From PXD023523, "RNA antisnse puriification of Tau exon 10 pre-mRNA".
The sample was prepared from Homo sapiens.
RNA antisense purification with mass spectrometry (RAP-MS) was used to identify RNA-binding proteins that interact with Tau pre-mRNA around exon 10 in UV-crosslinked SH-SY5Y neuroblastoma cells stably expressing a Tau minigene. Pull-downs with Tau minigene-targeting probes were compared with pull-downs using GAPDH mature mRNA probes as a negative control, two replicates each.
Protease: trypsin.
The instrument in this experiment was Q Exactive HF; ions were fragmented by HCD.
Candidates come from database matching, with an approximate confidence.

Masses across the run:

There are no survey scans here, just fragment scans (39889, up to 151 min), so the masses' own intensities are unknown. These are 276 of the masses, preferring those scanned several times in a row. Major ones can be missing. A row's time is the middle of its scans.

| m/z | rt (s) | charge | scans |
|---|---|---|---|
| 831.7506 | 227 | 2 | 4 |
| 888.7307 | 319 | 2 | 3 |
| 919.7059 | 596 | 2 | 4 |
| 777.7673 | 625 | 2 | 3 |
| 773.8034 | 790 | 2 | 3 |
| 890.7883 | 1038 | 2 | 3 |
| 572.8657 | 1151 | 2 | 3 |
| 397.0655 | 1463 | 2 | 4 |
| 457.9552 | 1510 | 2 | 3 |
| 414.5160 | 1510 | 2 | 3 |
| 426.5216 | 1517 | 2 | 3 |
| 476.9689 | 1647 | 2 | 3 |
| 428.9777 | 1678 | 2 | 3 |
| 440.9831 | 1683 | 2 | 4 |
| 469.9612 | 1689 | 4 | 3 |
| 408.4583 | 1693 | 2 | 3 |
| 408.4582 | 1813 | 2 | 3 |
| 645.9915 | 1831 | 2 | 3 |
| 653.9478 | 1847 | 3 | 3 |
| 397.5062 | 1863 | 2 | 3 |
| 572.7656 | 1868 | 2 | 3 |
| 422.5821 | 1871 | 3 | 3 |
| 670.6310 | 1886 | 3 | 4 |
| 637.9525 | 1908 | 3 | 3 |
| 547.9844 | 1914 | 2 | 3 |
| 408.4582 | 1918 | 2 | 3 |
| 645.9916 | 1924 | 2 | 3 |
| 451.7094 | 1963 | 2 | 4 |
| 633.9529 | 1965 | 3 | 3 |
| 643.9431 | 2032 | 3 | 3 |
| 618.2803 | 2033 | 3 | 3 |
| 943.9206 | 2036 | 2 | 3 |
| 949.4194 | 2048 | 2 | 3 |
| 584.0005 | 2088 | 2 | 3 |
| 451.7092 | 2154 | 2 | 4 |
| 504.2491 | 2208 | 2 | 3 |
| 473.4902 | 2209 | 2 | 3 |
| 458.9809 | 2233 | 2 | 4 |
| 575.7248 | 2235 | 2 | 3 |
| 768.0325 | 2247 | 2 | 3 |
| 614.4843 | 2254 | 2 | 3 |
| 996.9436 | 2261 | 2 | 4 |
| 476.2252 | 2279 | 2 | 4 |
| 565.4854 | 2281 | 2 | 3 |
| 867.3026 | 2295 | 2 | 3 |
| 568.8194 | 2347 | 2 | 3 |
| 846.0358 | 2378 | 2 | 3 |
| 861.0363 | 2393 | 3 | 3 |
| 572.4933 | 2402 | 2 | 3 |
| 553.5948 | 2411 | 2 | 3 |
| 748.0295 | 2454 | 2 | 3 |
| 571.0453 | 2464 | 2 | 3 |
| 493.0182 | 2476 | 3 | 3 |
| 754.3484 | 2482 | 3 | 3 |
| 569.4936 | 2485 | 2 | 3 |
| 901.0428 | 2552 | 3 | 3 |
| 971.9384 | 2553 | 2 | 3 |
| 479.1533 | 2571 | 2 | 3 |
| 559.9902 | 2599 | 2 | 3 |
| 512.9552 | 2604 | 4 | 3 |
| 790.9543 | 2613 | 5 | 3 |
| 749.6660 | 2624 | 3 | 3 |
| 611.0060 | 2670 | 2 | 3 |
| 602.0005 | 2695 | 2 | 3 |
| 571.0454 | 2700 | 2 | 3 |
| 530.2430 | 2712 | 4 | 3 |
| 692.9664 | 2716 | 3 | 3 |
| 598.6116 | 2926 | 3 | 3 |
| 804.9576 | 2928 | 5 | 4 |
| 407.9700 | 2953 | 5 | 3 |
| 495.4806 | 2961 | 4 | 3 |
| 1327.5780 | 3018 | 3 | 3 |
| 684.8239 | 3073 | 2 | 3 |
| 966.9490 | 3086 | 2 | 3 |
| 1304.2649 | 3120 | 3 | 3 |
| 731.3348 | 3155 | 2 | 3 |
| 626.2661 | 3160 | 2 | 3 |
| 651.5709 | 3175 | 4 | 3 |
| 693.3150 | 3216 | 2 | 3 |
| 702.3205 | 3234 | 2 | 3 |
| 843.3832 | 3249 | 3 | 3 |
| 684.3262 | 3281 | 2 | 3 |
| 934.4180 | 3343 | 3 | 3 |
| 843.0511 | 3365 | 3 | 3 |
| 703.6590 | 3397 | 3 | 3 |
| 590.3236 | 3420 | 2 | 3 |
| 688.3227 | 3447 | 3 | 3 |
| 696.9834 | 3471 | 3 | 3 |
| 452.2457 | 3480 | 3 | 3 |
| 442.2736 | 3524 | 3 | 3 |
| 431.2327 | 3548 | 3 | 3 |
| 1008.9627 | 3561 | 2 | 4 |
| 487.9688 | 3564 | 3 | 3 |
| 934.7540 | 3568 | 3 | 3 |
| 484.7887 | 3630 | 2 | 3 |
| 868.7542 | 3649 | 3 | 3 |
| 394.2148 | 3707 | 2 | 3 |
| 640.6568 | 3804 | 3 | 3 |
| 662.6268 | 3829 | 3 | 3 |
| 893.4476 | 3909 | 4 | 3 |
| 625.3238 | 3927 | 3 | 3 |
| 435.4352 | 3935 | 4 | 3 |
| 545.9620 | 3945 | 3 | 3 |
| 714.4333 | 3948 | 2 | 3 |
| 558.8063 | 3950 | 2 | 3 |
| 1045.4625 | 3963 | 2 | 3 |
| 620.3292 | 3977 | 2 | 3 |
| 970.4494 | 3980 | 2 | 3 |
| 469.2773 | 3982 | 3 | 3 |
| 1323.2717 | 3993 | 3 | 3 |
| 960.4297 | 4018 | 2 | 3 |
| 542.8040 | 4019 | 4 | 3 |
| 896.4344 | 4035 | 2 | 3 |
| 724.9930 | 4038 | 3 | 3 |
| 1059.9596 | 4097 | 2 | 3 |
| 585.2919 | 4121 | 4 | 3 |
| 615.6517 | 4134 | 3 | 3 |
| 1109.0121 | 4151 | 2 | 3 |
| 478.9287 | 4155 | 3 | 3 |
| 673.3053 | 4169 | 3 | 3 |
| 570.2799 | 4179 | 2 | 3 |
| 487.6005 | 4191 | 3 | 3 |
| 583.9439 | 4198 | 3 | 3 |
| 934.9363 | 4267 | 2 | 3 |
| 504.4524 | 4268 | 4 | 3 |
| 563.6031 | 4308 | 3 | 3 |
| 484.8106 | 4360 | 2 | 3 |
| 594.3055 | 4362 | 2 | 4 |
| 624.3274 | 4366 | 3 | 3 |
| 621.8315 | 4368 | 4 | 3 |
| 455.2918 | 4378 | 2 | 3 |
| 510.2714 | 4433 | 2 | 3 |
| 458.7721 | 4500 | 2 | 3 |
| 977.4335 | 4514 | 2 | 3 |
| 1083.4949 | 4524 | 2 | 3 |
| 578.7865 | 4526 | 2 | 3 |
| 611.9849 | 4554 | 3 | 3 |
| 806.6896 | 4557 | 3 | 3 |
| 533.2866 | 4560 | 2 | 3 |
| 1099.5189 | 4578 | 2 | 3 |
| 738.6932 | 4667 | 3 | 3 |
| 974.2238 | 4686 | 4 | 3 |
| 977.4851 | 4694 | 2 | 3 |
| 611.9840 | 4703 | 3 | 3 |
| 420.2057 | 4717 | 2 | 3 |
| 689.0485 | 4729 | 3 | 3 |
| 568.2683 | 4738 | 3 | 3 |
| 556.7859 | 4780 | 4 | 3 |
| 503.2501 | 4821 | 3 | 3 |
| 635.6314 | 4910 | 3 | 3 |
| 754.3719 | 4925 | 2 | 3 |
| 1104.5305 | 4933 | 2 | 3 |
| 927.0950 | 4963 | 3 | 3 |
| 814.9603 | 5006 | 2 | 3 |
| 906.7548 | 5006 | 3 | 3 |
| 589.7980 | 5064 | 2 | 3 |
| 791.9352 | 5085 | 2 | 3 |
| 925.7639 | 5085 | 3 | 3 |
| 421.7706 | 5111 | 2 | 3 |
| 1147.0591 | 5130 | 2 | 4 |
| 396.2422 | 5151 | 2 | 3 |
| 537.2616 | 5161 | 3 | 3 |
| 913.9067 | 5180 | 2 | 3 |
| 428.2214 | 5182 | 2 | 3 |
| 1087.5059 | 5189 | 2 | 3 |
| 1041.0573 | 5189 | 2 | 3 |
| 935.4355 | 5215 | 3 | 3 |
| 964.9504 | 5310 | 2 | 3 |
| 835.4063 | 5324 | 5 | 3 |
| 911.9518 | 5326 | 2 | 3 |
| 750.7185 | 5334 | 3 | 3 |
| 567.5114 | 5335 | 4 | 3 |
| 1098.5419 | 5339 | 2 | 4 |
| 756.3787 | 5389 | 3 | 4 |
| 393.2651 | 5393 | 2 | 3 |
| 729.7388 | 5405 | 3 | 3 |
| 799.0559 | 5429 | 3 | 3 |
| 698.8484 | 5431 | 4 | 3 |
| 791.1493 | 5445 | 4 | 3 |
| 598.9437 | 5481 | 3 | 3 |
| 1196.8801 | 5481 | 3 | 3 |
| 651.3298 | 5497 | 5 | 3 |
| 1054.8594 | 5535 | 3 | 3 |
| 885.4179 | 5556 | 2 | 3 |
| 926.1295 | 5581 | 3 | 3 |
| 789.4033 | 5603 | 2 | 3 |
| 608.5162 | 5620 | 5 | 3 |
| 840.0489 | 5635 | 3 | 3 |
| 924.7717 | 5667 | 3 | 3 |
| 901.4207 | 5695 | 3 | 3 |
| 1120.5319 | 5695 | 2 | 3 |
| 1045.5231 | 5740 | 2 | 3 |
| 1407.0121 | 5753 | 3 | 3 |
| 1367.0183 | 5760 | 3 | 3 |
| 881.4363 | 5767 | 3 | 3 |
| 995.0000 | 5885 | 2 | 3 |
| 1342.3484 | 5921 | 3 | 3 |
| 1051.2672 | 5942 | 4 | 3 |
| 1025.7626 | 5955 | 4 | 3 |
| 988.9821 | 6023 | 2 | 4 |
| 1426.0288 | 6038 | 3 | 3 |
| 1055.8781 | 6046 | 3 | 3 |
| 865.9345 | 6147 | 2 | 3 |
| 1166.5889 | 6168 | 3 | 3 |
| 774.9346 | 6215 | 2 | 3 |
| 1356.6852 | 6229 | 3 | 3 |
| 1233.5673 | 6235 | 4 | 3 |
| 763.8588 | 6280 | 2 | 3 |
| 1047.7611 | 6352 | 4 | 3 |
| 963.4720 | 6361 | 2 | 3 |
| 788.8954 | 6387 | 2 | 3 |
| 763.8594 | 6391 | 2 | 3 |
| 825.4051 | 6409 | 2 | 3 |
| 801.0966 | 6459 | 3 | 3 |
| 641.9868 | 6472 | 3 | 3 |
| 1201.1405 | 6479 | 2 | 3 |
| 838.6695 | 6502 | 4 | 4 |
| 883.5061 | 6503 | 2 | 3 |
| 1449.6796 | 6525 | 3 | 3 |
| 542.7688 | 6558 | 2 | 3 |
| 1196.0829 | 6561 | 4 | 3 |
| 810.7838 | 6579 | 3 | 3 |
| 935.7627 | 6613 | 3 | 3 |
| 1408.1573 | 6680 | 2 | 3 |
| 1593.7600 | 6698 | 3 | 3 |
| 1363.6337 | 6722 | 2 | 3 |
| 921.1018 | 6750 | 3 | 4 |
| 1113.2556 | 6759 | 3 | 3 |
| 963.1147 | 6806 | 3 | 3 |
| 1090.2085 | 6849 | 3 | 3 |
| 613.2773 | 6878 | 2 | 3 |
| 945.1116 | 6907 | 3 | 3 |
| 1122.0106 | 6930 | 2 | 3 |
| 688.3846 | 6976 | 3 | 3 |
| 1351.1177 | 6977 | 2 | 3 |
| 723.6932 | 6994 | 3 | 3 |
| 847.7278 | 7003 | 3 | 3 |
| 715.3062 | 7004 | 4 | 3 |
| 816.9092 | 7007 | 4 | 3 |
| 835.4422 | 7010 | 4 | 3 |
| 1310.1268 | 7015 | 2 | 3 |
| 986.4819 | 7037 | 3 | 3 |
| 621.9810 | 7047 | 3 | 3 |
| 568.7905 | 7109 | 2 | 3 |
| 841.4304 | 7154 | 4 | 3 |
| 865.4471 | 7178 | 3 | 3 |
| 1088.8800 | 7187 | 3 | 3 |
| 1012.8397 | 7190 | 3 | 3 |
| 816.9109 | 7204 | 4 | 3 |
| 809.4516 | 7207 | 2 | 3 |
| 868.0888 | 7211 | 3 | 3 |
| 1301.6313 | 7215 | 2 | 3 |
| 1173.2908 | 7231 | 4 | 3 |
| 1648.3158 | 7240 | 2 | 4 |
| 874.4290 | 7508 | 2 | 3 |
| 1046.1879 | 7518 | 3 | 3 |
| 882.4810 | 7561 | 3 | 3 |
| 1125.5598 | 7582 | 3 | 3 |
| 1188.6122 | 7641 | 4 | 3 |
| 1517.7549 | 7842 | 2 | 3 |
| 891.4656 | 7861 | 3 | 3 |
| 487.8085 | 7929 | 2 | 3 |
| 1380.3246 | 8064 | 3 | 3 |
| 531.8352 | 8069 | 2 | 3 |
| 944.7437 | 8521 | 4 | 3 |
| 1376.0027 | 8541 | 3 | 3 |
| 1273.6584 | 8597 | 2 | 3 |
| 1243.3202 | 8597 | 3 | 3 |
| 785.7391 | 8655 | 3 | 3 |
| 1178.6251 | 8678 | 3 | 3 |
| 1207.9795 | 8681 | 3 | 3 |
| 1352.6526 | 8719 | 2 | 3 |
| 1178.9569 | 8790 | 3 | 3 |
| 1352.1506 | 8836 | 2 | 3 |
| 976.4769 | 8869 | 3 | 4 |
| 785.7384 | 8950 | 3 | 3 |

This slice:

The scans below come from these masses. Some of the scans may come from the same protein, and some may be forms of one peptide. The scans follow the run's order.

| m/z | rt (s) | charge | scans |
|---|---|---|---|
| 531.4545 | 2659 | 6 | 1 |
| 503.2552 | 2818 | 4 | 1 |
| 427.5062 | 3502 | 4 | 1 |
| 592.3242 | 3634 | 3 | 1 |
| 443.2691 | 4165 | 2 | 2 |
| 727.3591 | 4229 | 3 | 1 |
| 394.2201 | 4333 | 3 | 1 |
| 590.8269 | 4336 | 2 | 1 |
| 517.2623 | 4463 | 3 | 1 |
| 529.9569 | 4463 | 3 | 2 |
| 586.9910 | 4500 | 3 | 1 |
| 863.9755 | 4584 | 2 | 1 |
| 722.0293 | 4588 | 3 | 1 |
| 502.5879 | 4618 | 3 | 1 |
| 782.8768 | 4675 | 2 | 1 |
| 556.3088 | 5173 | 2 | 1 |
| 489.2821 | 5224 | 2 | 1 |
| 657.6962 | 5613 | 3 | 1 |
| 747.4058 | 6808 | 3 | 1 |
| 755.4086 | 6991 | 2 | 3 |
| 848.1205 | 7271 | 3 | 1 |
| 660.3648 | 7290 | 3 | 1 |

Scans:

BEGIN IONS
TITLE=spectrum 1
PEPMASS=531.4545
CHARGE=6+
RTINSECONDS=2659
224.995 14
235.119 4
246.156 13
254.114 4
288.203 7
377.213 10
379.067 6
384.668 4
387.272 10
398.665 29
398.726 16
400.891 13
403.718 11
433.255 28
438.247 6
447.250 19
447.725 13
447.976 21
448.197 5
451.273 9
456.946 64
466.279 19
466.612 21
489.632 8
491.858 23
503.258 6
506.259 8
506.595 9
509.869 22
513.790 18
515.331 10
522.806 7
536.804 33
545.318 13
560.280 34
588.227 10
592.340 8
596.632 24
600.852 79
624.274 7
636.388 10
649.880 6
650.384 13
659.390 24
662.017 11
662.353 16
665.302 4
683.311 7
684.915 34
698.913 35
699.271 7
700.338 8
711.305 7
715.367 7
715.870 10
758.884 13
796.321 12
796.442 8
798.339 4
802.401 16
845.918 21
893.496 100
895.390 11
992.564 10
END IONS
Fragment annotation: y2 +IR = 288.203, y3 +V = 387.272, y4 +Q = 515.331, y6 +GS = 659.390, y7 +H = 796.442, y7++ = 398.726, y8 +P = 893.496, y8++ = 447.250, y9 +V = 992.564, y10+++ +H = 377.213, y11+++ +A = 400.891, y14++ +GGD = 715.367, y15++ +S = 758.884, y15+++ = 506.259, y16++ +S = 802.401, y17++ +S = 845.918, y18+++ +P = 596.632, b9++ = 536.804, b10++ +K = 600.852, b11+++ +P = 433.255, b12++ +V = 698.913, b12+++ = 466.279, b19+++ = 662.017, y8-H2O++ = 438.247, b10-NH3++ = 592.340, int PH = 235.119, b12+++ isotope = 466.612, y15+++ isotope = 506.595, b19+++ isotope = 662.353, y14++ isotope = 715.870
Match: RPVRPHTVEKPVPSSSGGDAHVPHGSQVIR
Probability correct: 0.99
From: Presequence protease, mitochondrial (PITRM1, Q5JRX3)

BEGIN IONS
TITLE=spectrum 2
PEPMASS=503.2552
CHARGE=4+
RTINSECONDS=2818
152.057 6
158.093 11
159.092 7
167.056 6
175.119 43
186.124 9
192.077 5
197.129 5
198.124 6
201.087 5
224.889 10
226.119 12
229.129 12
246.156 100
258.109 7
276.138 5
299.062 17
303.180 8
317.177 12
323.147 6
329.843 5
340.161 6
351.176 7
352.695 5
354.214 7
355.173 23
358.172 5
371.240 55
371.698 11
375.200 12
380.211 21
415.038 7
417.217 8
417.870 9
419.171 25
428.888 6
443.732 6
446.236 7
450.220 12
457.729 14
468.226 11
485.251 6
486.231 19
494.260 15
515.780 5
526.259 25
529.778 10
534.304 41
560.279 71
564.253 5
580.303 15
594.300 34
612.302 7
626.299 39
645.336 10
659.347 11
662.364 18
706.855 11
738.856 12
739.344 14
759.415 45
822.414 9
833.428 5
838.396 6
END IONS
Fragment annotation: y1 +R = 175.119, y3 +PV = 371.240, y3++ = 186.124, y4 +Y = 534.304, y5 +Q = 662.364, y6 +P = 759.415, y6++ = 380.211, b3 +RM[+15.9949]D = 419.171, b7++ = 457.729, b8++ +H = 526.259, b8+++ = 351.176, b10++ +AE = 626.299, b10+++ = 417.870, b11+++ +P = 450.220, b12++ +Q = 738.856, y1-NH3 = 158.093, y3-NH3 = 354.214, y5-NH3 = 645.336, y6-NH3++ = 371.698, b3-CH4SO = 355.173, b3-H2O++ = 201.087, int PV = 197.129, int PQ-CO = 198.124, int PQ = 226.119
Match: RM[+15.9949]DERPIHAEPQYPVR
Probability correct: 0.99
From: Cadherin-2 (CDH2, P19022)

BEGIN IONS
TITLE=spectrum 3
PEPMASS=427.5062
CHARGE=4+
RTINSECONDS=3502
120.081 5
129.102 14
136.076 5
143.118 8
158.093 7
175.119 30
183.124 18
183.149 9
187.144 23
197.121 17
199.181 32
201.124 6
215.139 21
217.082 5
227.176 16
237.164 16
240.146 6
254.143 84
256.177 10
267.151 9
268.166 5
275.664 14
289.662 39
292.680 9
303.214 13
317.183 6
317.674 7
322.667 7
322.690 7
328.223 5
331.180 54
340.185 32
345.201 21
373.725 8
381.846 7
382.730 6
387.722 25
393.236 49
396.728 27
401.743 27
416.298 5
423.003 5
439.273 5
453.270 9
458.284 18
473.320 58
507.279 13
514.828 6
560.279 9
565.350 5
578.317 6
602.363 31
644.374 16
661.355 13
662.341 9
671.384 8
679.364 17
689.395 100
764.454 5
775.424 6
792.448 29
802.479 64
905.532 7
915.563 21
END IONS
Fragment annotation: y1 +R = 175.119, y2 +K = 303.214, y3 +L = 416.298, y4 +G = 473.320, y4++ = 237.164, y5 +E = 602.363, y6 +S = 689.395, y6++ = 345.201, y7 +L = 802.479, y7++ = 401.743, y7+++ = 268.166, y8 +I = 915.563, y8++ = 458.284, y9++ +L = 514.828, y10++ +T = 565.350, b2 +RV = 256.177, b3 +H = 393.236, b3++ = 197.121, b4 +N = 507.279, b4++ = 254.143, b5 +A = 578.317, b5++ = 289.662, b6 +T = 679.364, b6++ = 340.185, b7 +L = 792.448, b7++ = 396.728, b8 +I = 905.532, b8++ = 453.270, y1-NH3 = 158.093, y5-H2O++ = 292.680, y6-H2O = 671.384, b2-NH3++ = 120.081, b6-H2O = 661.355, b6-NH3 = 662.341, b6-H2O++ = 331.180, b7-NH3 = 775.424, b7-H2O++ = 387.722, a7 = 764.454, p-H2O++++ = 423.003, int TL-CO = 187.144, int LI-CO = 199.181, int LS = 201.124, int TL = 215.139, int SE = 217.082, int LI = 227.176, int TLI = 328.223
Match: RVHNATLILSEGLKR
Probability correct: 0.99
From: Glycine dehydrogenase (decarboxylating), mitochondrial (GLDC, P23378)

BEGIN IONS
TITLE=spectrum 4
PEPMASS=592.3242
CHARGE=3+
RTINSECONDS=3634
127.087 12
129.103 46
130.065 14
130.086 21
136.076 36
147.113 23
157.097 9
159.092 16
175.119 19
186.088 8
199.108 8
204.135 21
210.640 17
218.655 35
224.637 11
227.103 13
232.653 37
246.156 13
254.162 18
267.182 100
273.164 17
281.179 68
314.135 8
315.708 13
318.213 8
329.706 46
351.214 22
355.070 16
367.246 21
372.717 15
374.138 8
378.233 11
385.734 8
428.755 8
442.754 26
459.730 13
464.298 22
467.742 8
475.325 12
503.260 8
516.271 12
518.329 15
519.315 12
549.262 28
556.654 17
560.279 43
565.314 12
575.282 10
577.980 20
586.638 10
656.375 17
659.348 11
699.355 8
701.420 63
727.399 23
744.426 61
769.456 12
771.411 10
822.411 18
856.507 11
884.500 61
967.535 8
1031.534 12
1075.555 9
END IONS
Fragment annotation: y1 +K = 147.113, y2 +K[+43.0058] = 318.213, y4 +SL = 518.329, y6 +PE = 744.426, y6++ = 372.717, b3 +LPR = 367.246, b4 +P = 464.298, b4++ = 232.653, b5++ +P = 281.179, b6++ +P = 329.706, b7++ +P = 378.233, b8 +E = 884.500, b8++ = 442.754, b9 +M[+15.9949] = 1031.534, b9++ = 516.271, y1-H2O = 129.103, y1-NH3 = 130.086, y6-NH3 = 727.399, b3-H2O++ = 175.119, b9-CH4SO = 967.535, a8 = 856.507, int PES = 314.135, int PRP = 351.214, int PEM[+15.9949] = 374.138
Match: LPRPPPPEM[+15.9949]PESLK[+43.0058]K
Probability correct: 0.90
From: Solute carrier family 25 member 3 (SLC25A3, Q00325)

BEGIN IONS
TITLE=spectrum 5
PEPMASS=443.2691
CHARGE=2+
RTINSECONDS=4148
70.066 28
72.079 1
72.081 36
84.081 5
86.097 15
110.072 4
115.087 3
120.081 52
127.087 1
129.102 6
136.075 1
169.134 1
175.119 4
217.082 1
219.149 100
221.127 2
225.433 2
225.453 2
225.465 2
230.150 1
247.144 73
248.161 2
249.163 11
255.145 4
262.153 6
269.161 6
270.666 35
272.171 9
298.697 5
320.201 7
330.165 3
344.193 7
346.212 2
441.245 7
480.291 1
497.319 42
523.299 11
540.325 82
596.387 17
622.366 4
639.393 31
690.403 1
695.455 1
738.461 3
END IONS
Fragment annotation: y1 +R = 175.119, y2 +P = 272.171, y4 +PK[+43.0058] = 540.325, y4++ = 270.666, y5 +V = 639.393, y5++ = 320.201, y6 +V = 738.461, b2 +FV = 247.144, b3 +V = 346.212, y2-NH3 = 255.145, y4-NH3 = 523.299, y4-NH3++ = 262.153, y5-NH3 = 622.366, a2 = 219.149, int PK[+43.0058] = 269.161, imm P = 70.066, imm V = 72.081, imm F = 120.081
Match: FVVPK[+43.0058]PR
Probability correct: 0.90
From: Solute carrier family 25 member 3 (SLC25A3, Q00325)

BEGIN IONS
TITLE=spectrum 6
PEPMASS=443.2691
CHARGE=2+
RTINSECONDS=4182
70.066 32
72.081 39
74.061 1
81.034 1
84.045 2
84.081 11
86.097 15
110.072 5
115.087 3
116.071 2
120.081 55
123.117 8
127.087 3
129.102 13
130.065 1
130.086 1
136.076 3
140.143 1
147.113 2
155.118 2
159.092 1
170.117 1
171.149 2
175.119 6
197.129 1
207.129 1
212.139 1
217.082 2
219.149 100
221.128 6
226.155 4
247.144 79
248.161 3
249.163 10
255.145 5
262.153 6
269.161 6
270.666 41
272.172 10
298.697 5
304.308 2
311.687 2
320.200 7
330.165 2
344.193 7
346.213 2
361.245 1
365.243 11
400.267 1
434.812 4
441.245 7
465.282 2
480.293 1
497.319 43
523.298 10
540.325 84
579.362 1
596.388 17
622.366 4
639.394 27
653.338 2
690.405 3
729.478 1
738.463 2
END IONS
The same precursor as scan 5. The peaks in common include that scan's b3, y1, y2, y4, y4++, y5, y5++ and y6.
Fragment annotation: y1 +R = 175.119, y2 +P = 272.172, y4 +PK[+43.0058] = 540.325, y4++ = 270.666, y5 +V = 639.394, y5++ = 320.200, y6 +V = 738.463, b2 +FV = 247.144, b3 +V = 346.213, y2-NH3 = 255.145, y4-NH3 = 523.298, y4-NH3++ = 262.153, y5-NH3 = 622.366, y5-NH3++ = 311.687, a2 = 219.149, int VP = 197.129, int PK[+43.0058] = 269.161, int VPK[+43.0058]P = 465.282, imm P = 70.066, imm V = 72.081, imm F = 120.081
Match: FVVPK[+43.0058]PR
Probability correct: 0.80
From: Solute carrier family 25 member 3 (SLC25A3, Q00325), if the peptide is right

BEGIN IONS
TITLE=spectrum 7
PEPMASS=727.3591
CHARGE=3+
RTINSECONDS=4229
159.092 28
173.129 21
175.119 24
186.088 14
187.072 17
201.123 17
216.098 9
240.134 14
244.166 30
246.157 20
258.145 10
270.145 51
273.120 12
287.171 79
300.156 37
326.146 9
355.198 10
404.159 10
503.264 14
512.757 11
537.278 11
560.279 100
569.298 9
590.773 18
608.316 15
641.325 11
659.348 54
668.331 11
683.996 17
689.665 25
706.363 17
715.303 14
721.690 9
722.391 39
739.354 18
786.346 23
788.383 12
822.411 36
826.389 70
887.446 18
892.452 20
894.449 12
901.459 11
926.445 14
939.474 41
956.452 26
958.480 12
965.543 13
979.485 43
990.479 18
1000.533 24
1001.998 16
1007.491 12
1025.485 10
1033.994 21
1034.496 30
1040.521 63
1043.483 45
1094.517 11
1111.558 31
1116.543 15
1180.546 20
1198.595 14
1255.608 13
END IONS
Fragment annotation: y1 +R = 175.119, y5 = 715.303, y6 +A = 786.346, y8 +GL = 956.452, y9 +S = 1043.483, y10 +H = 1180.546, y10++ = 590.773, y16++ = 926.445, y18++ +GA = 990.479, y19++ +S = 1033.994, y19+++ = 689.665, b2 +IS = 201.123, b3 +G = 258.145, b8 = 788.383, b9 +I = 901.459, b10 +V = 1000.533, b11++ +H = 569.298, b13++ +SG = 641.325, y8-CH4SO = 892.452, y9-CH4SO = 979.485, y10-CH4SO = 1116.543, y16-CH4SO++ = 894.449, y18-CH4SO++ = 958.480, y19-CH4SO++ = 1001.998, b3-H2O = 240.134, a2 = 173.129, p-NH3+++ = 721.690, int SGA = 216.098, y19++ isotope = 1034.496
Match: ISGASEKDIVHSGLAYTM[+15.9949]ER
Probability correct: 0.99
From: Glutamate dehydrogenase 1, mitochondrial (GLUD1, P00367)
Probably mixed in: AGAGSATLSMAYAGAR, charge 2, m/z 727.86; its peaks: y2 = 246.157, y5 = 537.278, y6 = 608.316, y7 = 739.354, y8 = 826.389, y9 = 939.474, y10 = 1040.521, y11 = 1111.558, y12 = 1198.595, y13 = 1255.608

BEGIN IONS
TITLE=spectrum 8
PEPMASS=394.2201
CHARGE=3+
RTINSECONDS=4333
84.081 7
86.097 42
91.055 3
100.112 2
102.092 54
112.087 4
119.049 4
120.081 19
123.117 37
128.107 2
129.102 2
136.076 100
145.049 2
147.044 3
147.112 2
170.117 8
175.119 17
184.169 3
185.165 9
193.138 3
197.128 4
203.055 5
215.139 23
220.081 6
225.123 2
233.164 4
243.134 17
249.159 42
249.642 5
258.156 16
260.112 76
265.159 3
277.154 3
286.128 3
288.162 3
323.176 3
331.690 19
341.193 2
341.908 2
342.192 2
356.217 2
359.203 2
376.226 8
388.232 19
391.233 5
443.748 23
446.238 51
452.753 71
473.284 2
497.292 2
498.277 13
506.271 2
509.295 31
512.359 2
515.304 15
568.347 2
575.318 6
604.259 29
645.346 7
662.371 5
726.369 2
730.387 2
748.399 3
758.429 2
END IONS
Fragment annotation: y1 +R = 175.119, y4 +PSR = 515.304, y4++ = 258.156, y5 +F = 662.371, y5++ = 331.690, y6++ +I = 388.232, y7++ +E = 452.753, y8++ +I = 509.295, b2 +YI = 277.154, y4-H2O = 497.292, y4-NH3 = 498.277, y4-NH3++ = 249.642, y5-NH3 = 645.346, y5-NH3++ = 323.176, y6-NH3 = 758.429, y7-H2O++ = 443.748, a2 = 249.159, int IE-CO = 215.139, int IE-H2O = 225.123, int IE = 243.134, int PSR = 341.193, int IEI = 356.217, imm L/I = 86.097, imm R-NH3 = 112.087, imm F = 120.081, imm Y = 136.076
Match: YIEIFPSRR
Probability correct: 0.99
From: G-rich sequence factor 1 (GRSF1, Q12849)

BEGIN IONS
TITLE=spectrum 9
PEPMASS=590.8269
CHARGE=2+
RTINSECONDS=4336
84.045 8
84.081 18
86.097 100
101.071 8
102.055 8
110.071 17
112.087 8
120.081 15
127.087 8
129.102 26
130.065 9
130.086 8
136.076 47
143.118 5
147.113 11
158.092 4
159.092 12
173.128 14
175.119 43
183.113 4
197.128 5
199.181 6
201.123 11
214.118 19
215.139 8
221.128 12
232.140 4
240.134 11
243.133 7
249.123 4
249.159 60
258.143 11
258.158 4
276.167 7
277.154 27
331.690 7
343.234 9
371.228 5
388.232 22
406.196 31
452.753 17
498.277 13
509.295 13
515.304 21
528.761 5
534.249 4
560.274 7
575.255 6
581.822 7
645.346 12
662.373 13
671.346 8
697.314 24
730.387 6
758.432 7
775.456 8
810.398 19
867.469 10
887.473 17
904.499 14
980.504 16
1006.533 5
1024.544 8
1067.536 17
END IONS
Same neutral mass as scan 8, at another charge and at about the same time. The peaks in common include that scan's y1, y4, y4++, y5, y5++, y6++, y7++ and y8++.
Fragment annotation: y1 +R = 175.119, y4 +PSR = 515.304, y4++ = 258.158, y5 +F = 662.373, y5++ = 331.690, y6 +I = 775.456, y6++ = 388.232, y7 +E = 904.499, y7++ = 452.753, y8++ +I = 509.295, b2 +YI = 277.154, b3 +E = 406.196, b8 = 1006.533, y1-NH3 = 158.092, y4-NH3 = 498.277, y5-NH3 = 645.346, y6-NH3 = 758.432, y7-NH3 = 887.473, a2 = 249.159, p-H2O++ = 581.822, int IE-CO = 215.139, int IE = 243.133, imm E-H2O = 84.045, imm L/I = 86.097, imm E = 102.055, imm R-NH3 = 112.087, imm F = 120.081, imm Y = 136.076
Match: YIEIFPSRR
Probability correct: 0.99
From: G-rich sequence factor 1 (GRSF1, Q12849)
Probably mixed in: ISGLIYEETR, charge 2, m/z 590.81; its peaks: b2 = 201.123, b3 = 258.143, y2 = 276.167, b4 = 371.228, y4 = 534.249, y5 = 697.314, y6 = 810.398, y8 = 980.504, y9 = 1067.536

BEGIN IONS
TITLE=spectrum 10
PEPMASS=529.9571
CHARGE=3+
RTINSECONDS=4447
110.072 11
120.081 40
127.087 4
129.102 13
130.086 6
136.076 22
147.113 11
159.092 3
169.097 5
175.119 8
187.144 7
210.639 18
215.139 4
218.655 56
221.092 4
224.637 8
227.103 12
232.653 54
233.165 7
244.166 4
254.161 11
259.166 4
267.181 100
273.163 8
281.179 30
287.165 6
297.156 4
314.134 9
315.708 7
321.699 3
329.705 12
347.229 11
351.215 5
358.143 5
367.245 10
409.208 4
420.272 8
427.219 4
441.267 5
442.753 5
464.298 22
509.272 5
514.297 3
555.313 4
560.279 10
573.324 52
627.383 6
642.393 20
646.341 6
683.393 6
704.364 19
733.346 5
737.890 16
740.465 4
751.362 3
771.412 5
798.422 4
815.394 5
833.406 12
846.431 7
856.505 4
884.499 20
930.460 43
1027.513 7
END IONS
Compared with scan 4, the neutral mass is about 187.10 Da lighter. Recurring here: that scan's b3, b4, b4++, b5++, b6++, b8, b8++ and y1.
Fragment annotation: y1 +K = 147.113, y3 +SL = 347.229, y5 +PE = 573.324, y5++ = 287.165, y6 +M = 704.364, y7 +E = 833.406, y8 +P = 930.460, y9 +P = 1027.513, y13++ = 737.890, b3 +LPR = 367.245, b4 +P = 464.298, b4++ = 232.653, b5++ +P = 281.179, b6++ +P = 329.705, b8 +PE = 884.499, b8++ = 442.753, y1-H2O = 129.102, y1-NH3 = 130.086, y5-H2O = 555.313, y7-H2O = 815.394, b3-H2O++ = 175.119, a8 = 856.505, int PE = 227.103, int PR = 254.161, int PES = 314.134, int PRP = 351.215, int PEM = 358.143, int PESL = 427.219
Match: LPRPPPPEMPESLK
Probability correct: 0.99
From: Solute carrier family 25 member 3 (SLC25A3, Q00325)

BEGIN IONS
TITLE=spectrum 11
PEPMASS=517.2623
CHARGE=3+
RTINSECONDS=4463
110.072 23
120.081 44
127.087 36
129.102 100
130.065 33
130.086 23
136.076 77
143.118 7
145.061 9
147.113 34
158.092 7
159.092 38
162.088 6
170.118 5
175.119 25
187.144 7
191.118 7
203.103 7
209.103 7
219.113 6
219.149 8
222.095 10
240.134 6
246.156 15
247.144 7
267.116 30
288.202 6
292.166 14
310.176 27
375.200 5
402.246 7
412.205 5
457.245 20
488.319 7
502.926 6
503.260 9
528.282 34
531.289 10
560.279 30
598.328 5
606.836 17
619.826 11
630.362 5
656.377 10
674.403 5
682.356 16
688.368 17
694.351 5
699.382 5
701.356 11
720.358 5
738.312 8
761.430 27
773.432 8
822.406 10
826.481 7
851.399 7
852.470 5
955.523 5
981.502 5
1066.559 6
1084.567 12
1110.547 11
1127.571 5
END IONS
Fragment annotation: no ion series assigned
Match: unknown

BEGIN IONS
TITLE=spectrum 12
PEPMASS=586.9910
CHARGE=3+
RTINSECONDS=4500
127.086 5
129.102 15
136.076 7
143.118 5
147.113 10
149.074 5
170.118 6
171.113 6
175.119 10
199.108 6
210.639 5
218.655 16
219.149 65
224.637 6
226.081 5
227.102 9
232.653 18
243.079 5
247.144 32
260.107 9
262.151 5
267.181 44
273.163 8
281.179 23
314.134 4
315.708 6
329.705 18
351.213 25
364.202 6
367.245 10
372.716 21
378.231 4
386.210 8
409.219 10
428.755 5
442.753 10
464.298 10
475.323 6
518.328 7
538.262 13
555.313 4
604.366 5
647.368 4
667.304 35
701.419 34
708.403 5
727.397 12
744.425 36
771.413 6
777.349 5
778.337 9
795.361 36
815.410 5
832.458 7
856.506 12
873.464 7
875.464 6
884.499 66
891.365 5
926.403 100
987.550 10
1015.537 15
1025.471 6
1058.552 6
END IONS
Compared with scan 4, this peptide measures about 16.00 Da lighter. Shared peaks include that scan's b6++, b7++, b8, b8++, y1, y4, y6 and y6++. Shifted by that mass: that scan's b9 to 1015.537.
Fragment annotation: y1 +K = 147.113, y4 +SLK[+43.0058] = 518.328, y5 +E = 647.368, y6 +P = 744.425, y6++ = 372.716, y7 +M = 875.464, b3 +LPR = 367.245, b4 +P = 464.298, b4++ = 232.653, b5++ +P = 281.179, b6++ +P = 329.705, b7++ +P = 378.231, b8 +E = 884.499, b8++ = 442.753, b9 +M = 1015.537, y1-H2O = 129.102, y6-NH3 = 727.397, y6-NH3++ = 364.202, b3-H2O++ = 175.119, a8 = 856.506, a9 = 987.550, int PES = 314.134, int PRP = 351.213
Match: LPRPPPPEMPESLK[+43.0058]K
Probability correct: 0.85
From: Solute carrier family 25 member 3 (SLC25A3, Q00325)

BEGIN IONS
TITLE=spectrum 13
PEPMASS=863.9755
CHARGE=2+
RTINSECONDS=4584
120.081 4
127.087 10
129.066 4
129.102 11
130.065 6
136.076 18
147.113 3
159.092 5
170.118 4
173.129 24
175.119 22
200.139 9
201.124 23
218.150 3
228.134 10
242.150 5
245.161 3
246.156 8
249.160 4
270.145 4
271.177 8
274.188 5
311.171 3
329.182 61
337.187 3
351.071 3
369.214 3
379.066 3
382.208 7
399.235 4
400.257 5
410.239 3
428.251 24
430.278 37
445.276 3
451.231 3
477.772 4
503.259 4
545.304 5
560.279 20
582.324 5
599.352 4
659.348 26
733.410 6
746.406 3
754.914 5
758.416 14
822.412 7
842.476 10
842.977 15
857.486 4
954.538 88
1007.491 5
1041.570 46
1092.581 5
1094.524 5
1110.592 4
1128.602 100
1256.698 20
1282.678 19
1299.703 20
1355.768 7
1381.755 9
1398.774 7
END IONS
Fragment annotation: y1 +R = 175.119, y2 +V = 274.188, y4 +GV = 430.278, y5 +D = 545.304, y6 +N = 659.348, y7 +V = 758.416, y8 +V = 857.486, y9 +P = 954.538, y9++ = 477.772, y10 +S = 1041.570, y11 +S = 1128.602, y12 +K[+43.0058] = 1299.703, y13 +V = 1398.774, b2 +SL = 201.124, b3 +Q = 329.182, b4 +V = 428.251, b5 +K[+43.0058] = 599.352, y11-H2O = 1110.592, y12-NH3 = 1282.678, y13-NH3 = 1381.755, y14-H2O++ = 754.914, b3-H2O = 311.171, b4-H2O = 410.239, b5-NH3 = 582.324, a2 = 173.129, a4 = 400.257, int QV-CO = 200.139, int QV = 228.134, int LQ = 242.150, int VK[+43.0058] = 271.177, int QVK[+43.0058] = 399.235
Match: SLQVK[+43.0058]SSPVVNDGVVR
Probability correct: 0.90
From: G-rich sequence factor 1 (GRSF1, Q12849)

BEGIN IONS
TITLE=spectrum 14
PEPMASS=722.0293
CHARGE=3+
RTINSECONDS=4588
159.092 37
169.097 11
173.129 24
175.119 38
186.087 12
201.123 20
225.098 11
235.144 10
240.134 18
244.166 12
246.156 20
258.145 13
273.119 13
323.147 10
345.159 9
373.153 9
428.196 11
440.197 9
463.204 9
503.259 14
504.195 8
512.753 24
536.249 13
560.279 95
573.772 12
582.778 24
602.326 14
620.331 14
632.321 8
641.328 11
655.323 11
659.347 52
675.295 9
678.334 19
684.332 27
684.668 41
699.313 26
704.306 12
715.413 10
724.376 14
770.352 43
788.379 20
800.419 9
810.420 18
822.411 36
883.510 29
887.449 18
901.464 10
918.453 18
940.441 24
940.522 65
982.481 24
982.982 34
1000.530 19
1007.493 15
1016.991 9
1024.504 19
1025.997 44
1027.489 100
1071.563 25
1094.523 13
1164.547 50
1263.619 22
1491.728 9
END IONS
Relative to scan 7, this peptide measures about 15.99 Da lighter. The peaks in common include that scan's b2, b3, b8, b9, b10, b13++ and y1. Moved by the same mass, divided by the ion's charge: scan 7's y5 to 699.313, y6 to 770.352, y9 to 1027.489, y10 to 1164.547, y10++ to 582.778.
Fragment annotation: y1 +R = 175.119, y4 +TME = 536.249, y5 +Y = 699.313, y6 +A = 770.352, y9 +SGL = 1027.489, y10 +H = 1164.547, y10++ = 582.778, y11 +V = 1263.619, y13 +DI = 1491.728, y14++ +K = 810.420, y16++ +SE = 918.453, y18++ +GA = 982.481, y18+++ = 655.323, y19++ +S = 1025.997, y19+++ = 684.332, b2 +IS = 201.123, b3 +G = 258.145, b8 = 788.379, b9 +I = 901.464, b10 +V = 1000.530, b13++ +HSG = 641.328, y10-H2O++ = 573.772, y19-H2O++ = 1016.991, b3-H2O = 240.134, b15-H2O++ = 724.376, a2 = 173.129, int HS = 225.098, y19+++ isotope = 684.668, y18++ isotope = 982.982
Match: ISGASEKDIVHSGLAYTMER
Probability correct: 0.99
From: Glutamate dehydrogenase 1, mitochondrial (GLUD1, P00367)

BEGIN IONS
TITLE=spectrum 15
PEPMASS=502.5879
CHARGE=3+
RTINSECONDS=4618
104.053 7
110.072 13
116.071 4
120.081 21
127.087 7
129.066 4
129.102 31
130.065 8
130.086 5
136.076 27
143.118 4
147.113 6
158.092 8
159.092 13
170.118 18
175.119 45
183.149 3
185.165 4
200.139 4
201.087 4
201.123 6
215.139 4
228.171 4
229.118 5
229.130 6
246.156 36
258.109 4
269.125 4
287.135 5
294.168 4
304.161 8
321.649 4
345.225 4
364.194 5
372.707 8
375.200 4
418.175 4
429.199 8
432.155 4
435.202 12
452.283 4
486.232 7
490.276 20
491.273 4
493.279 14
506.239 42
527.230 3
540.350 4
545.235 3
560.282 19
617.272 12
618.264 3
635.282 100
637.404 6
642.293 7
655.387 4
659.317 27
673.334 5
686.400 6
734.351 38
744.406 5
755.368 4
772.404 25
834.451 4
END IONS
Fragment annotation: y1 +R = 175.119, y2 +E = 304.161, y3 +M = 435.202, y4 +A = 506.239, y5 +E = 635.282, y6 +V = 734.351, b2 +VK = 228.171, b6 = 659.317, b7 +I = 772.404, y1-NH3 = 158.092, y2-NH3 = 287.135, y3-NH3 = 418.175, y5-H2O = 617.272, b6-NH3 = 642.293, b6-NH3++ = 321.649, a7 = 744.406, int EA = 201.087, int VE-CO = 201.123, int VE = 229.118, int EGMN = 432.155, imm M = 104.053
Match: VKEGMNIVEAMER
Probability correct: 0.98
From: Peptidyl-prolyl cis-trans isomerase A (PPIA, P62937)

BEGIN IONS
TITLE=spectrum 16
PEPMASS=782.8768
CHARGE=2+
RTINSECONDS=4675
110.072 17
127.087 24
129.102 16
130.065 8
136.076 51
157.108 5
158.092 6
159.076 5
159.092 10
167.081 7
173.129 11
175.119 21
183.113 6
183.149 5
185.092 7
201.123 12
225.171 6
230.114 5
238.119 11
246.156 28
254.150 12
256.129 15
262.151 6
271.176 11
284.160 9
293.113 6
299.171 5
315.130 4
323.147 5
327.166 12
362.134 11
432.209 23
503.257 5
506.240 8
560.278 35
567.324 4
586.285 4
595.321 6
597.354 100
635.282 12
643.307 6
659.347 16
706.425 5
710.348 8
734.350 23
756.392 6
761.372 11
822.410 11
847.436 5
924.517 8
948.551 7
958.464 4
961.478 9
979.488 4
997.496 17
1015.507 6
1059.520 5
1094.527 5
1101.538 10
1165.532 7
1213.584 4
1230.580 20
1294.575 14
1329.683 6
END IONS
Fragment annotation: y1 +R = 175.119, y4 +AME = 506.240, y5 +E = 635.282, y6 +V = 734.350, y7 +I = 847.436, y8 +N = 961.478, y10 +GM[+15.9949] = 1165.532, y11 +E = 1294.575, b2 +VK[+43.0058] = 271.176, b9 = 1059.520, y1-H2O = 157.108, y1-NH3 = 158.092, y10-CH4SO = 1101.538, y11-CH4SO = 1230.580, b2-NH3 = 254.150
Match: VK[+43.0058]EGM[+15.9949]NIVEAMER
Probability correct: 0.50
Other possibilities: [+43.0058]-VKEGM[+15.9949]NIVEAMER [0.40]
The doubt is over which residue is modified.
From: Peptidyl-prolyl cis-trans isomerase A (PPIA, P62937)

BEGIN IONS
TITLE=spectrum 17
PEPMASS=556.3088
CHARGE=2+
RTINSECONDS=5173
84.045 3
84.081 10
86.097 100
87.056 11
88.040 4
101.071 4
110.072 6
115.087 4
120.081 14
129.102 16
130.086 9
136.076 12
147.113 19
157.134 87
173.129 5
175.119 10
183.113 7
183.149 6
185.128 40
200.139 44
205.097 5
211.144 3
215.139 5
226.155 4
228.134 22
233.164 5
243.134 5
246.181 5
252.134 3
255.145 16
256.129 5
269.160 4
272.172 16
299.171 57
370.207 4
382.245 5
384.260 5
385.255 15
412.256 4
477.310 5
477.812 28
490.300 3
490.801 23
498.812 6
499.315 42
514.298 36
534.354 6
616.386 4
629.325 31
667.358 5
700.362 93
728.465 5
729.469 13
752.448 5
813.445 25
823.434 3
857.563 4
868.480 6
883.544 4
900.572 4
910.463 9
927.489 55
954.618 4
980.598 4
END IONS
Fragment annotation: y1 +R = 175.119, y2 +P = 272.172, y3 +L = 385.255, y4 +E = 514.298, y5 +D = 629.325, y6 +A = 700.362, y7 +I = 813.445, y8 +N = 927.489, b2 +AI = 185.128, b3 +N = 299.171, b4 +I = 412.256, y2-NH3 = 255.145, y8-NH3 = 910.463, a2 = 157.134, a4 = 384.260, int LP-CO = 183.149, int IN-CO = 200.139, int LP = 211.144, int EL-CO = 215.139, int IN = 228.134, int EL = 243.134, imm E-H2O = 84.045, imm L/I = 86.097, imm N = 87.056, imm D = 88.040
Match: AINIADELPR
Probability correct: 0.99
From: sn-1-specific diacylglycerol lipase ABHD11 (ABHD11, Q8NFV4)

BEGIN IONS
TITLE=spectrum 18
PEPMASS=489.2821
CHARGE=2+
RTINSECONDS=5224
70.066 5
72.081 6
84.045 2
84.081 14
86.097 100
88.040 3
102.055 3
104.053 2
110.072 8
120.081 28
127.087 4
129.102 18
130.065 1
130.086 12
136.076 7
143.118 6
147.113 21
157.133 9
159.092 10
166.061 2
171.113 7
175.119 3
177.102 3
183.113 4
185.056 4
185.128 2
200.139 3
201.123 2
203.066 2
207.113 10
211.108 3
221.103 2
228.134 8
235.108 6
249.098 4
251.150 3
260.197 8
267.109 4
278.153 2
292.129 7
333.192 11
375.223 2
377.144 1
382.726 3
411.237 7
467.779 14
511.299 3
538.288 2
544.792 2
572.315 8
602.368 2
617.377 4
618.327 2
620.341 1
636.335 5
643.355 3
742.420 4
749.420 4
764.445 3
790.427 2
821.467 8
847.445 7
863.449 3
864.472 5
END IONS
Fragment annotation: no ion series assigned
Match: no reliable match

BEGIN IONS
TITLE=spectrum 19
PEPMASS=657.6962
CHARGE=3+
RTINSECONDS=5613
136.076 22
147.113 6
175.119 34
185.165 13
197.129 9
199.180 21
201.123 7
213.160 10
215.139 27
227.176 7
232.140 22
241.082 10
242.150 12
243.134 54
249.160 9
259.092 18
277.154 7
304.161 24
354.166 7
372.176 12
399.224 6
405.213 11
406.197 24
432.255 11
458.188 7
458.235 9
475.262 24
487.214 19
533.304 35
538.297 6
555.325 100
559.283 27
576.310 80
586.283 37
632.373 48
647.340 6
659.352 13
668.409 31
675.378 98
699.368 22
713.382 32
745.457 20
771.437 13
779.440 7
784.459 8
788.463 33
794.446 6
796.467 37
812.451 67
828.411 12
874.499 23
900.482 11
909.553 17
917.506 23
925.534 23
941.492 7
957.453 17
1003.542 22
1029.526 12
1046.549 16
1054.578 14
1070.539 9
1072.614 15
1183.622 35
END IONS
Fragment annotation: y1 +R = 175.119, y2 +E = 304.161, y3 +K[+43.0058] = 475.262, y4 +T = 576.310, y5 +V = 675.378, y6 +I = 788.463, y7 +E = 917.506, y8 +E = 1046.549, b2 +LI = 227.176, b7 = 713.382, b8 +V = 812.451, b9 +L = 925.534, b10 +E = 1054.578, b11 +E = 1183.622, y3-NH3 = 458.235, y4-NH3 = 559.283, y6-NH3 = 771.437, y7-NH3 = 900.482, y8-NH3 = 1029.526, b8-H2O = 794.446, a2 = 199.180, a8 = 784.459, int VL-CO = 185.165, int VT = 201.123, int VL = 213.160, int LE-CO = 215.139, int EE-H2O = 241.082, int LE = 243.134, int EE = 259.092, int LEE-H2O = 354.166, int LEE = 372.176, int GEVL = 399.224
Match: LIKGDGEVLEEIVTK[+43.0058]ER
Probability correct: 0.90
From: ADP-ribosylation factor-like protein 6-interacting protein 4 (ARL6IP4, Q66PJ3)

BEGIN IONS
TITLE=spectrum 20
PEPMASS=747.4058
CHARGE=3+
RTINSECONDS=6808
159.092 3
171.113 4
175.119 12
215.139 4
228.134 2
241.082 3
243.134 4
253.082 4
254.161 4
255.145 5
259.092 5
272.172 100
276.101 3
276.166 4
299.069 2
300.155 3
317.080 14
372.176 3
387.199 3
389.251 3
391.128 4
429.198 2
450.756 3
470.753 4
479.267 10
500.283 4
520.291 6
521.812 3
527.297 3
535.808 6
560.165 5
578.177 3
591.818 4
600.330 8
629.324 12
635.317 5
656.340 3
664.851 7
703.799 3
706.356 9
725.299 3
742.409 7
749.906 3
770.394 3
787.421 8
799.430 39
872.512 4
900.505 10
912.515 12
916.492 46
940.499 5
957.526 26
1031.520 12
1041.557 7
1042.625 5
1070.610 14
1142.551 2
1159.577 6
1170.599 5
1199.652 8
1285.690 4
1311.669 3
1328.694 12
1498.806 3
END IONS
Fragment annotation: y1 +R = 175.119, y2 +P = 272.172, y3 +D = 387.199, y4 +L = 500.283, y5 +E = 629.324, y6 +I = 742.409, y7 +G = 799.430, y8 +L = 912.515, y9 +E = 1041.557, y10 +E = 1170.599, b2 +RP = 254.161, b6 = 787.421, b7 +L = 900.505, b7++ = 450.756, b8 +G = 957.526, b8++ = 479.267, b9 +L = 1070.610, b9++ = 535.808, b10 +E = 1199.652, b10++ = 600.330, b11 +E = 1328.694, b11++ = 664.851, b13 +LG = 1498.806, b13++ = 749.906, y2-NH3 = 255.145, b6-NH3 = 770.394, b8-NH3 = 940.499, b8-NH3++ = 470.753, b9-NH3++ = 527.297, b10-NH3++ = 591.818, b11-NH3 = 1311.669, a7 = 872.512, int LG = 171.113, int LE-CO = 215.139, int NL = 228.134, int EE-H2O = 241.082, int LE = 243.134, int EE = 259.092, int GLE = 300.155, int LEE = 372.176, int GLEE = 429.198
Match: RPFTK[+43.0058]NLGLEELGIELDPR
Probability correct: 0.75
Other possibilities: [+43.0058]-RPFTKNLGLEELGIELDPR [0.10]
The doubt is over which residue is modified.
From: Dihydrolipoyl dehydrogenase, mitochondrial (DLD, P09622)

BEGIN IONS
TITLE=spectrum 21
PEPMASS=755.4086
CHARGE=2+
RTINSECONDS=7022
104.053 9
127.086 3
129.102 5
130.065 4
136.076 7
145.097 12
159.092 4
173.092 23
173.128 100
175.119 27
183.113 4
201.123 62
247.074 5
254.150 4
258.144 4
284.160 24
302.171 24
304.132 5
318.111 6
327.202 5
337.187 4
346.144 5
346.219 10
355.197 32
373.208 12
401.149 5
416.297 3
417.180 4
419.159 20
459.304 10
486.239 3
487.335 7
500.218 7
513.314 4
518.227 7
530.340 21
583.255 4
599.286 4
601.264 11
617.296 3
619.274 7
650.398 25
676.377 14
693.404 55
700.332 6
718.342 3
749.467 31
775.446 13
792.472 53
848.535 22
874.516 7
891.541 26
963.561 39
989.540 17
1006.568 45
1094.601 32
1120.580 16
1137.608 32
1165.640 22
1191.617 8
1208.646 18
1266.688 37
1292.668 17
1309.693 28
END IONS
Fragment annotation: y1 +R = 175.119, y2 +K[+43.0058] = 346.219, y3 +L = 459.304, y4 +A = 530.340, y5 +Y = 693.404, y6 +V = 792.472, y7 +V = 891.541, y8 +D = 1006.568, y9 +M = 1137.608, y10 +A = 1208.646, y11 +T = 1309.693, b2 +TV = 201.123, b3 +T = 302.171, b4 +A = 373.208, b6 +MD = 619.274, b7 +V = 718.342, y4-NH3 = 513.314, y5-NH3 = 676.377, y6-NH3 = 775.446, y7-NH3 = 874.516, y8-NH3 = 989.540, y9-NH3 = 1120.580, y10-NH3 = 1191.617, y11-NH3 = 1292.668, b2-H2O = 183.113, b3-H2O = 284.160, b4-H2O = 355.197, b5-H2O = 486.239, b6-H2O = 601.264, b7-H2O = 700.332, a2 = 173.128, int TA-CO = 145.097, int TA = 173.092, int MD = 247.074, int TAM = 304.132, int AMD = 318.111, int MDV = 346.144, int AMDV = 417.180, int TAMD = 419.159, imm M = 104.053, imm Y = 136.076
Match: TVTAMDVVYALK[+43.0058]R
Probability correct: 0.90
From: Histone H4 (H4C1, P62805)

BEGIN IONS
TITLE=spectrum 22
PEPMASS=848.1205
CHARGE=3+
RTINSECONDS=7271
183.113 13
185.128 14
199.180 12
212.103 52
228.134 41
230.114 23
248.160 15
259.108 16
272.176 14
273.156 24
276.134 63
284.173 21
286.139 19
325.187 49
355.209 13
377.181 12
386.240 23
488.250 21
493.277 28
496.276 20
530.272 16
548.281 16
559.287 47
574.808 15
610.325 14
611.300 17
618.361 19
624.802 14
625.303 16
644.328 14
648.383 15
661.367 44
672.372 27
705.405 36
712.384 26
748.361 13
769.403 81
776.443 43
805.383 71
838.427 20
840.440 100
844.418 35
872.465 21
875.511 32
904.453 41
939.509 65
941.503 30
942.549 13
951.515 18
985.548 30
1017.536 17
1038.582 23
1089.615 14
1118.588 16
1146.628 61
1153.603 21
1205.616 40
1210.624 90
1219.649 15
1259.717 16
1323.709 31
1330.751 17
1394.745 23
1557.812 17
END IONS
Fragment annotation: y2 +HK = 284.173, y3 +A = 355.209, y6 +PM[+15.9949]L = 712.384, y7 +G = 769.403, y8 +A = 840.440, y9 +V = 939.509, y10 +V = 1038.582, y11 +D = 1153.603, y12 +G = 1210.624, y13 +I = 1323.709, y14 +A = 1394.745, y15 +Y = 1557.812, y18++ +PNI = 941.503, b2 +FQ = 276.134, b3 +T = 377.181, b4 +K[+43.0058] = 548.281, b5 +I = 661.367, b7 +PN = 872.465, b8 +I = 985.548, b8++ = 493.277, b9++ +Y = 574.808, b10 +A = 1219.649, b10++ = 610.325, y6-CH4SO = 648.383, y7-CH4SO = 705.405, y8-CH4SO = 776.443, y9-CH4SO = 875.511, y12-CH4SO = 1146.628, y13-CH4SO = 1259.717, y14-CH4SO = 1330.751, b2-NH3 = 259.108, b4-H2O = 530.272, int AI = 185.128, int PN = 212.103, int NI = 228.134, int QT = 230.114, int TK[+43.0058] = 273.156, int IGD = 286.139, int IPN = 325.187, int TK[+43.0058]I = 386.240, int PNIY = 488.250, int PNIYA = 559.287, int PNIYAI = 672.372
Match: FQTK[+43.0058]IPNIYAIGDVVAGPM[+15.9949]LAHK
Probability correct: 0.80
From: Dihydrolipoyl dehydrogenase, mitochondrial (DLD, P09622), if the peptide is right

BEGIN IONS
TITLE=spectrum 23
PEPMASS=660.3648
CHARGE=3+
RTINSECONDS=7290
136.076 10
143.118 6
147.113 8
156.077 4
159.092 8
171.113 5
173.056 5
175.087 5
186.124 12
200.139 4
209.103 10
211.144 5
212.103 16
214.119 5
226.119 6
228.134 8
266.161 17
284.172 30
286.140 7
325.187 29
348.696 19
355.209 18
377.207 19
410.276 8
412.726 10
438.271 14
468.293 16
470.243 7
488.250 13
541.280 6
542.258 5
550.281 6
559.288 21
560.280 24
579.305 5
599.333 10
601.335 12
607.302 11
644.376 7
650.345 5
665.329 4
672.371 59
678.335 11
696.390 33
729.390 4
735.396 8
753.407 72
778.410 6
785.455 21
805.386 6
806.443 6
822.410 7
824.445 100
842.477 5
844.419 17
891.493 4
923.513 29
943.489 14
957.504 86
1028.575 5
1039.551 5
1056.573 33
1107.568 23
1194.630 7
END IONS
Fragment annotation: y1 +K = 147.113, y2 +H = 284.172, y3 +A = 355.209, y4 +L = 468.293, y5 +M = 599.333, y6 +P = 696.390, y6++ = 348.696, y7 +G = 753.407, y7++ = 377.207, y8 +A = 824.445, y8++ = 412.726, y9 +V = 923.513, y12 +GDV = 1194.630, b2 +IP = 211.144, b3 +N = 325.187, b4 +I = 438.271, b5 +Y = 601.335, b6 +A = 672.371, b7 +I = 785.455, b8 +G = 842.477, b9 +D = 957.504, b10 +V = 1056.573, y2-H2O = 266.161, b10-NH3 = 1039.551, a4 = 410.276, a6 = 644.376, a10 = 1028.575, int IG-CO = 143.118, int IG = 171.113, int GD = 173.056, int NI-CO = 200.139, int AH = 209.103, int PN = 212.103, int AGP = 226.119, int NI = 228.134, int IGD = 286.140, int PNIY = 488.250, int PMLAH = 550.281, int PNIYA = 559.288, imm Y = 136.076
Match: IPNIYAIGDVVAGPMLAHK
Probability correct: 0.90
Other possibilities: PINIYAIGDVVAGPMLAHK [0.10]
These differ by one swap of neighbours.
From: Dihydrolipoyl dehydrogenase, mitochondrial (DLD, P09622)

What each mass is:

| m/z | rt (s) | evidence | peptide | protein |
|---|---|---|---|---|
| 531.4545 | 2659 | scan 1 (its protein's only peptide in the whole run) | RPVRPHTVEKPVPSSSGGDAHVPHGSQVIR | PITRM1 (rests on one peptide) |
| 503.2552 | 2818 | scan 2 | RM[+15.9949]DERPIHAEPQYPVR | CDH2 |
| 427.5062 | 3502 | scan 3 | RVHNATLILSEGLKR | GLDC |
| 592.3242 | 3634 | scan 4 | LPRPPPPEM[+15.9949]PESLK[+43.0058]K | SLC25A3 |
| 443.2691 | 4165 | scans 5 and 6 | FVVPK[+43.0058]PR | SLC25A3 |
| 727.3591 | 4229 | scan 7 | ISGASEKDIVHSGLAYTM[+15.9949]ER | GLUD1 |
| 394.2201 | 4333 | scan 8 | YIEIFPSRR | GRSF1 |
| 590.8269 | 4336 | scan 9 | YIEIFPSRR | GRSF1 |
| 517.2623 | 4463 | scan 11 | unknown | - |
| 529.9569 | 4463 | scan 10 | LPRPPPPEMPESLK | SLC25A3 |
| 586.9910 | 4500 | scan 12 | LPRPPPPEMPESLK[+43.0058]K | SLC25A3 |
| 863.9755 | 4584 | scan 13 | SLQVK[+43.0058]SSPVVNDGVVR | GRSF1 |
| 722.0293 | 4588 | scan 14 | ISGASEKDIVHSGLAYTMER | GLUD1 |
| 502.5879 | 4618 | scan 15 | VKEGMNIVEAMER | PPIA |
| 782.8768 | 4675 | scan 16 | VK[+43.0058]EGM[+15.9949]NIVEAMER (site uncertain) | PPIA |
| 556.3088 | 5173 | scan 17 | AINIADELPR | ABHD11 |
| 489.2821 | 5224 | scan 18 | unknown | - |
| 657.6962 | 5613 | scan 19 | LIKGDGEVLEEIVTK[+43.0058]ER | ARL6IP4 |
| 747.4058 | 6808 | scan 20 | RPFTK[+43.0058]NLGLEELGIELDPR (site uncertain) | DLD |
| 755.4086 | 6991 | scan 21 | TVTAMDVVYALK[+43.0058]R | H4C1 |
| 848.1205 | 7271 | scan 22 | FQTK[+43.0058]IPNIYAIGDVVAGPM[+15.9949]LAHK (uncertain) | DLD, if the peptide is right |
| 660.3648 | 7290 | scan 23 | IPNIYAIGDVVAGPMLAHK | DLD |

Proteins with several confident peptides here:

- Scans 4, 5, 10 and 12: 3 peptides of Solute carrier family 25 member 3 (SLC25A3, Q00325). These scans cover residues 248-254 and 342-356 of its 362 residues. Scan 6 may belong here too.
- Scans 8, 9 and 13: 2 peptides of G-rich sequence factor 1 (GRSF1, Q12849). These scans cover residues 238-253 and 318-326 of its 480 residues.
- Scans 20 and 23: 2 peptides of Dihydrolipoyl dehydrogenase, mitochondrial (DLD, P09622). These scans cover residues 316-334 and 347-365 of its 509 residues. Scan 22 may belong here too.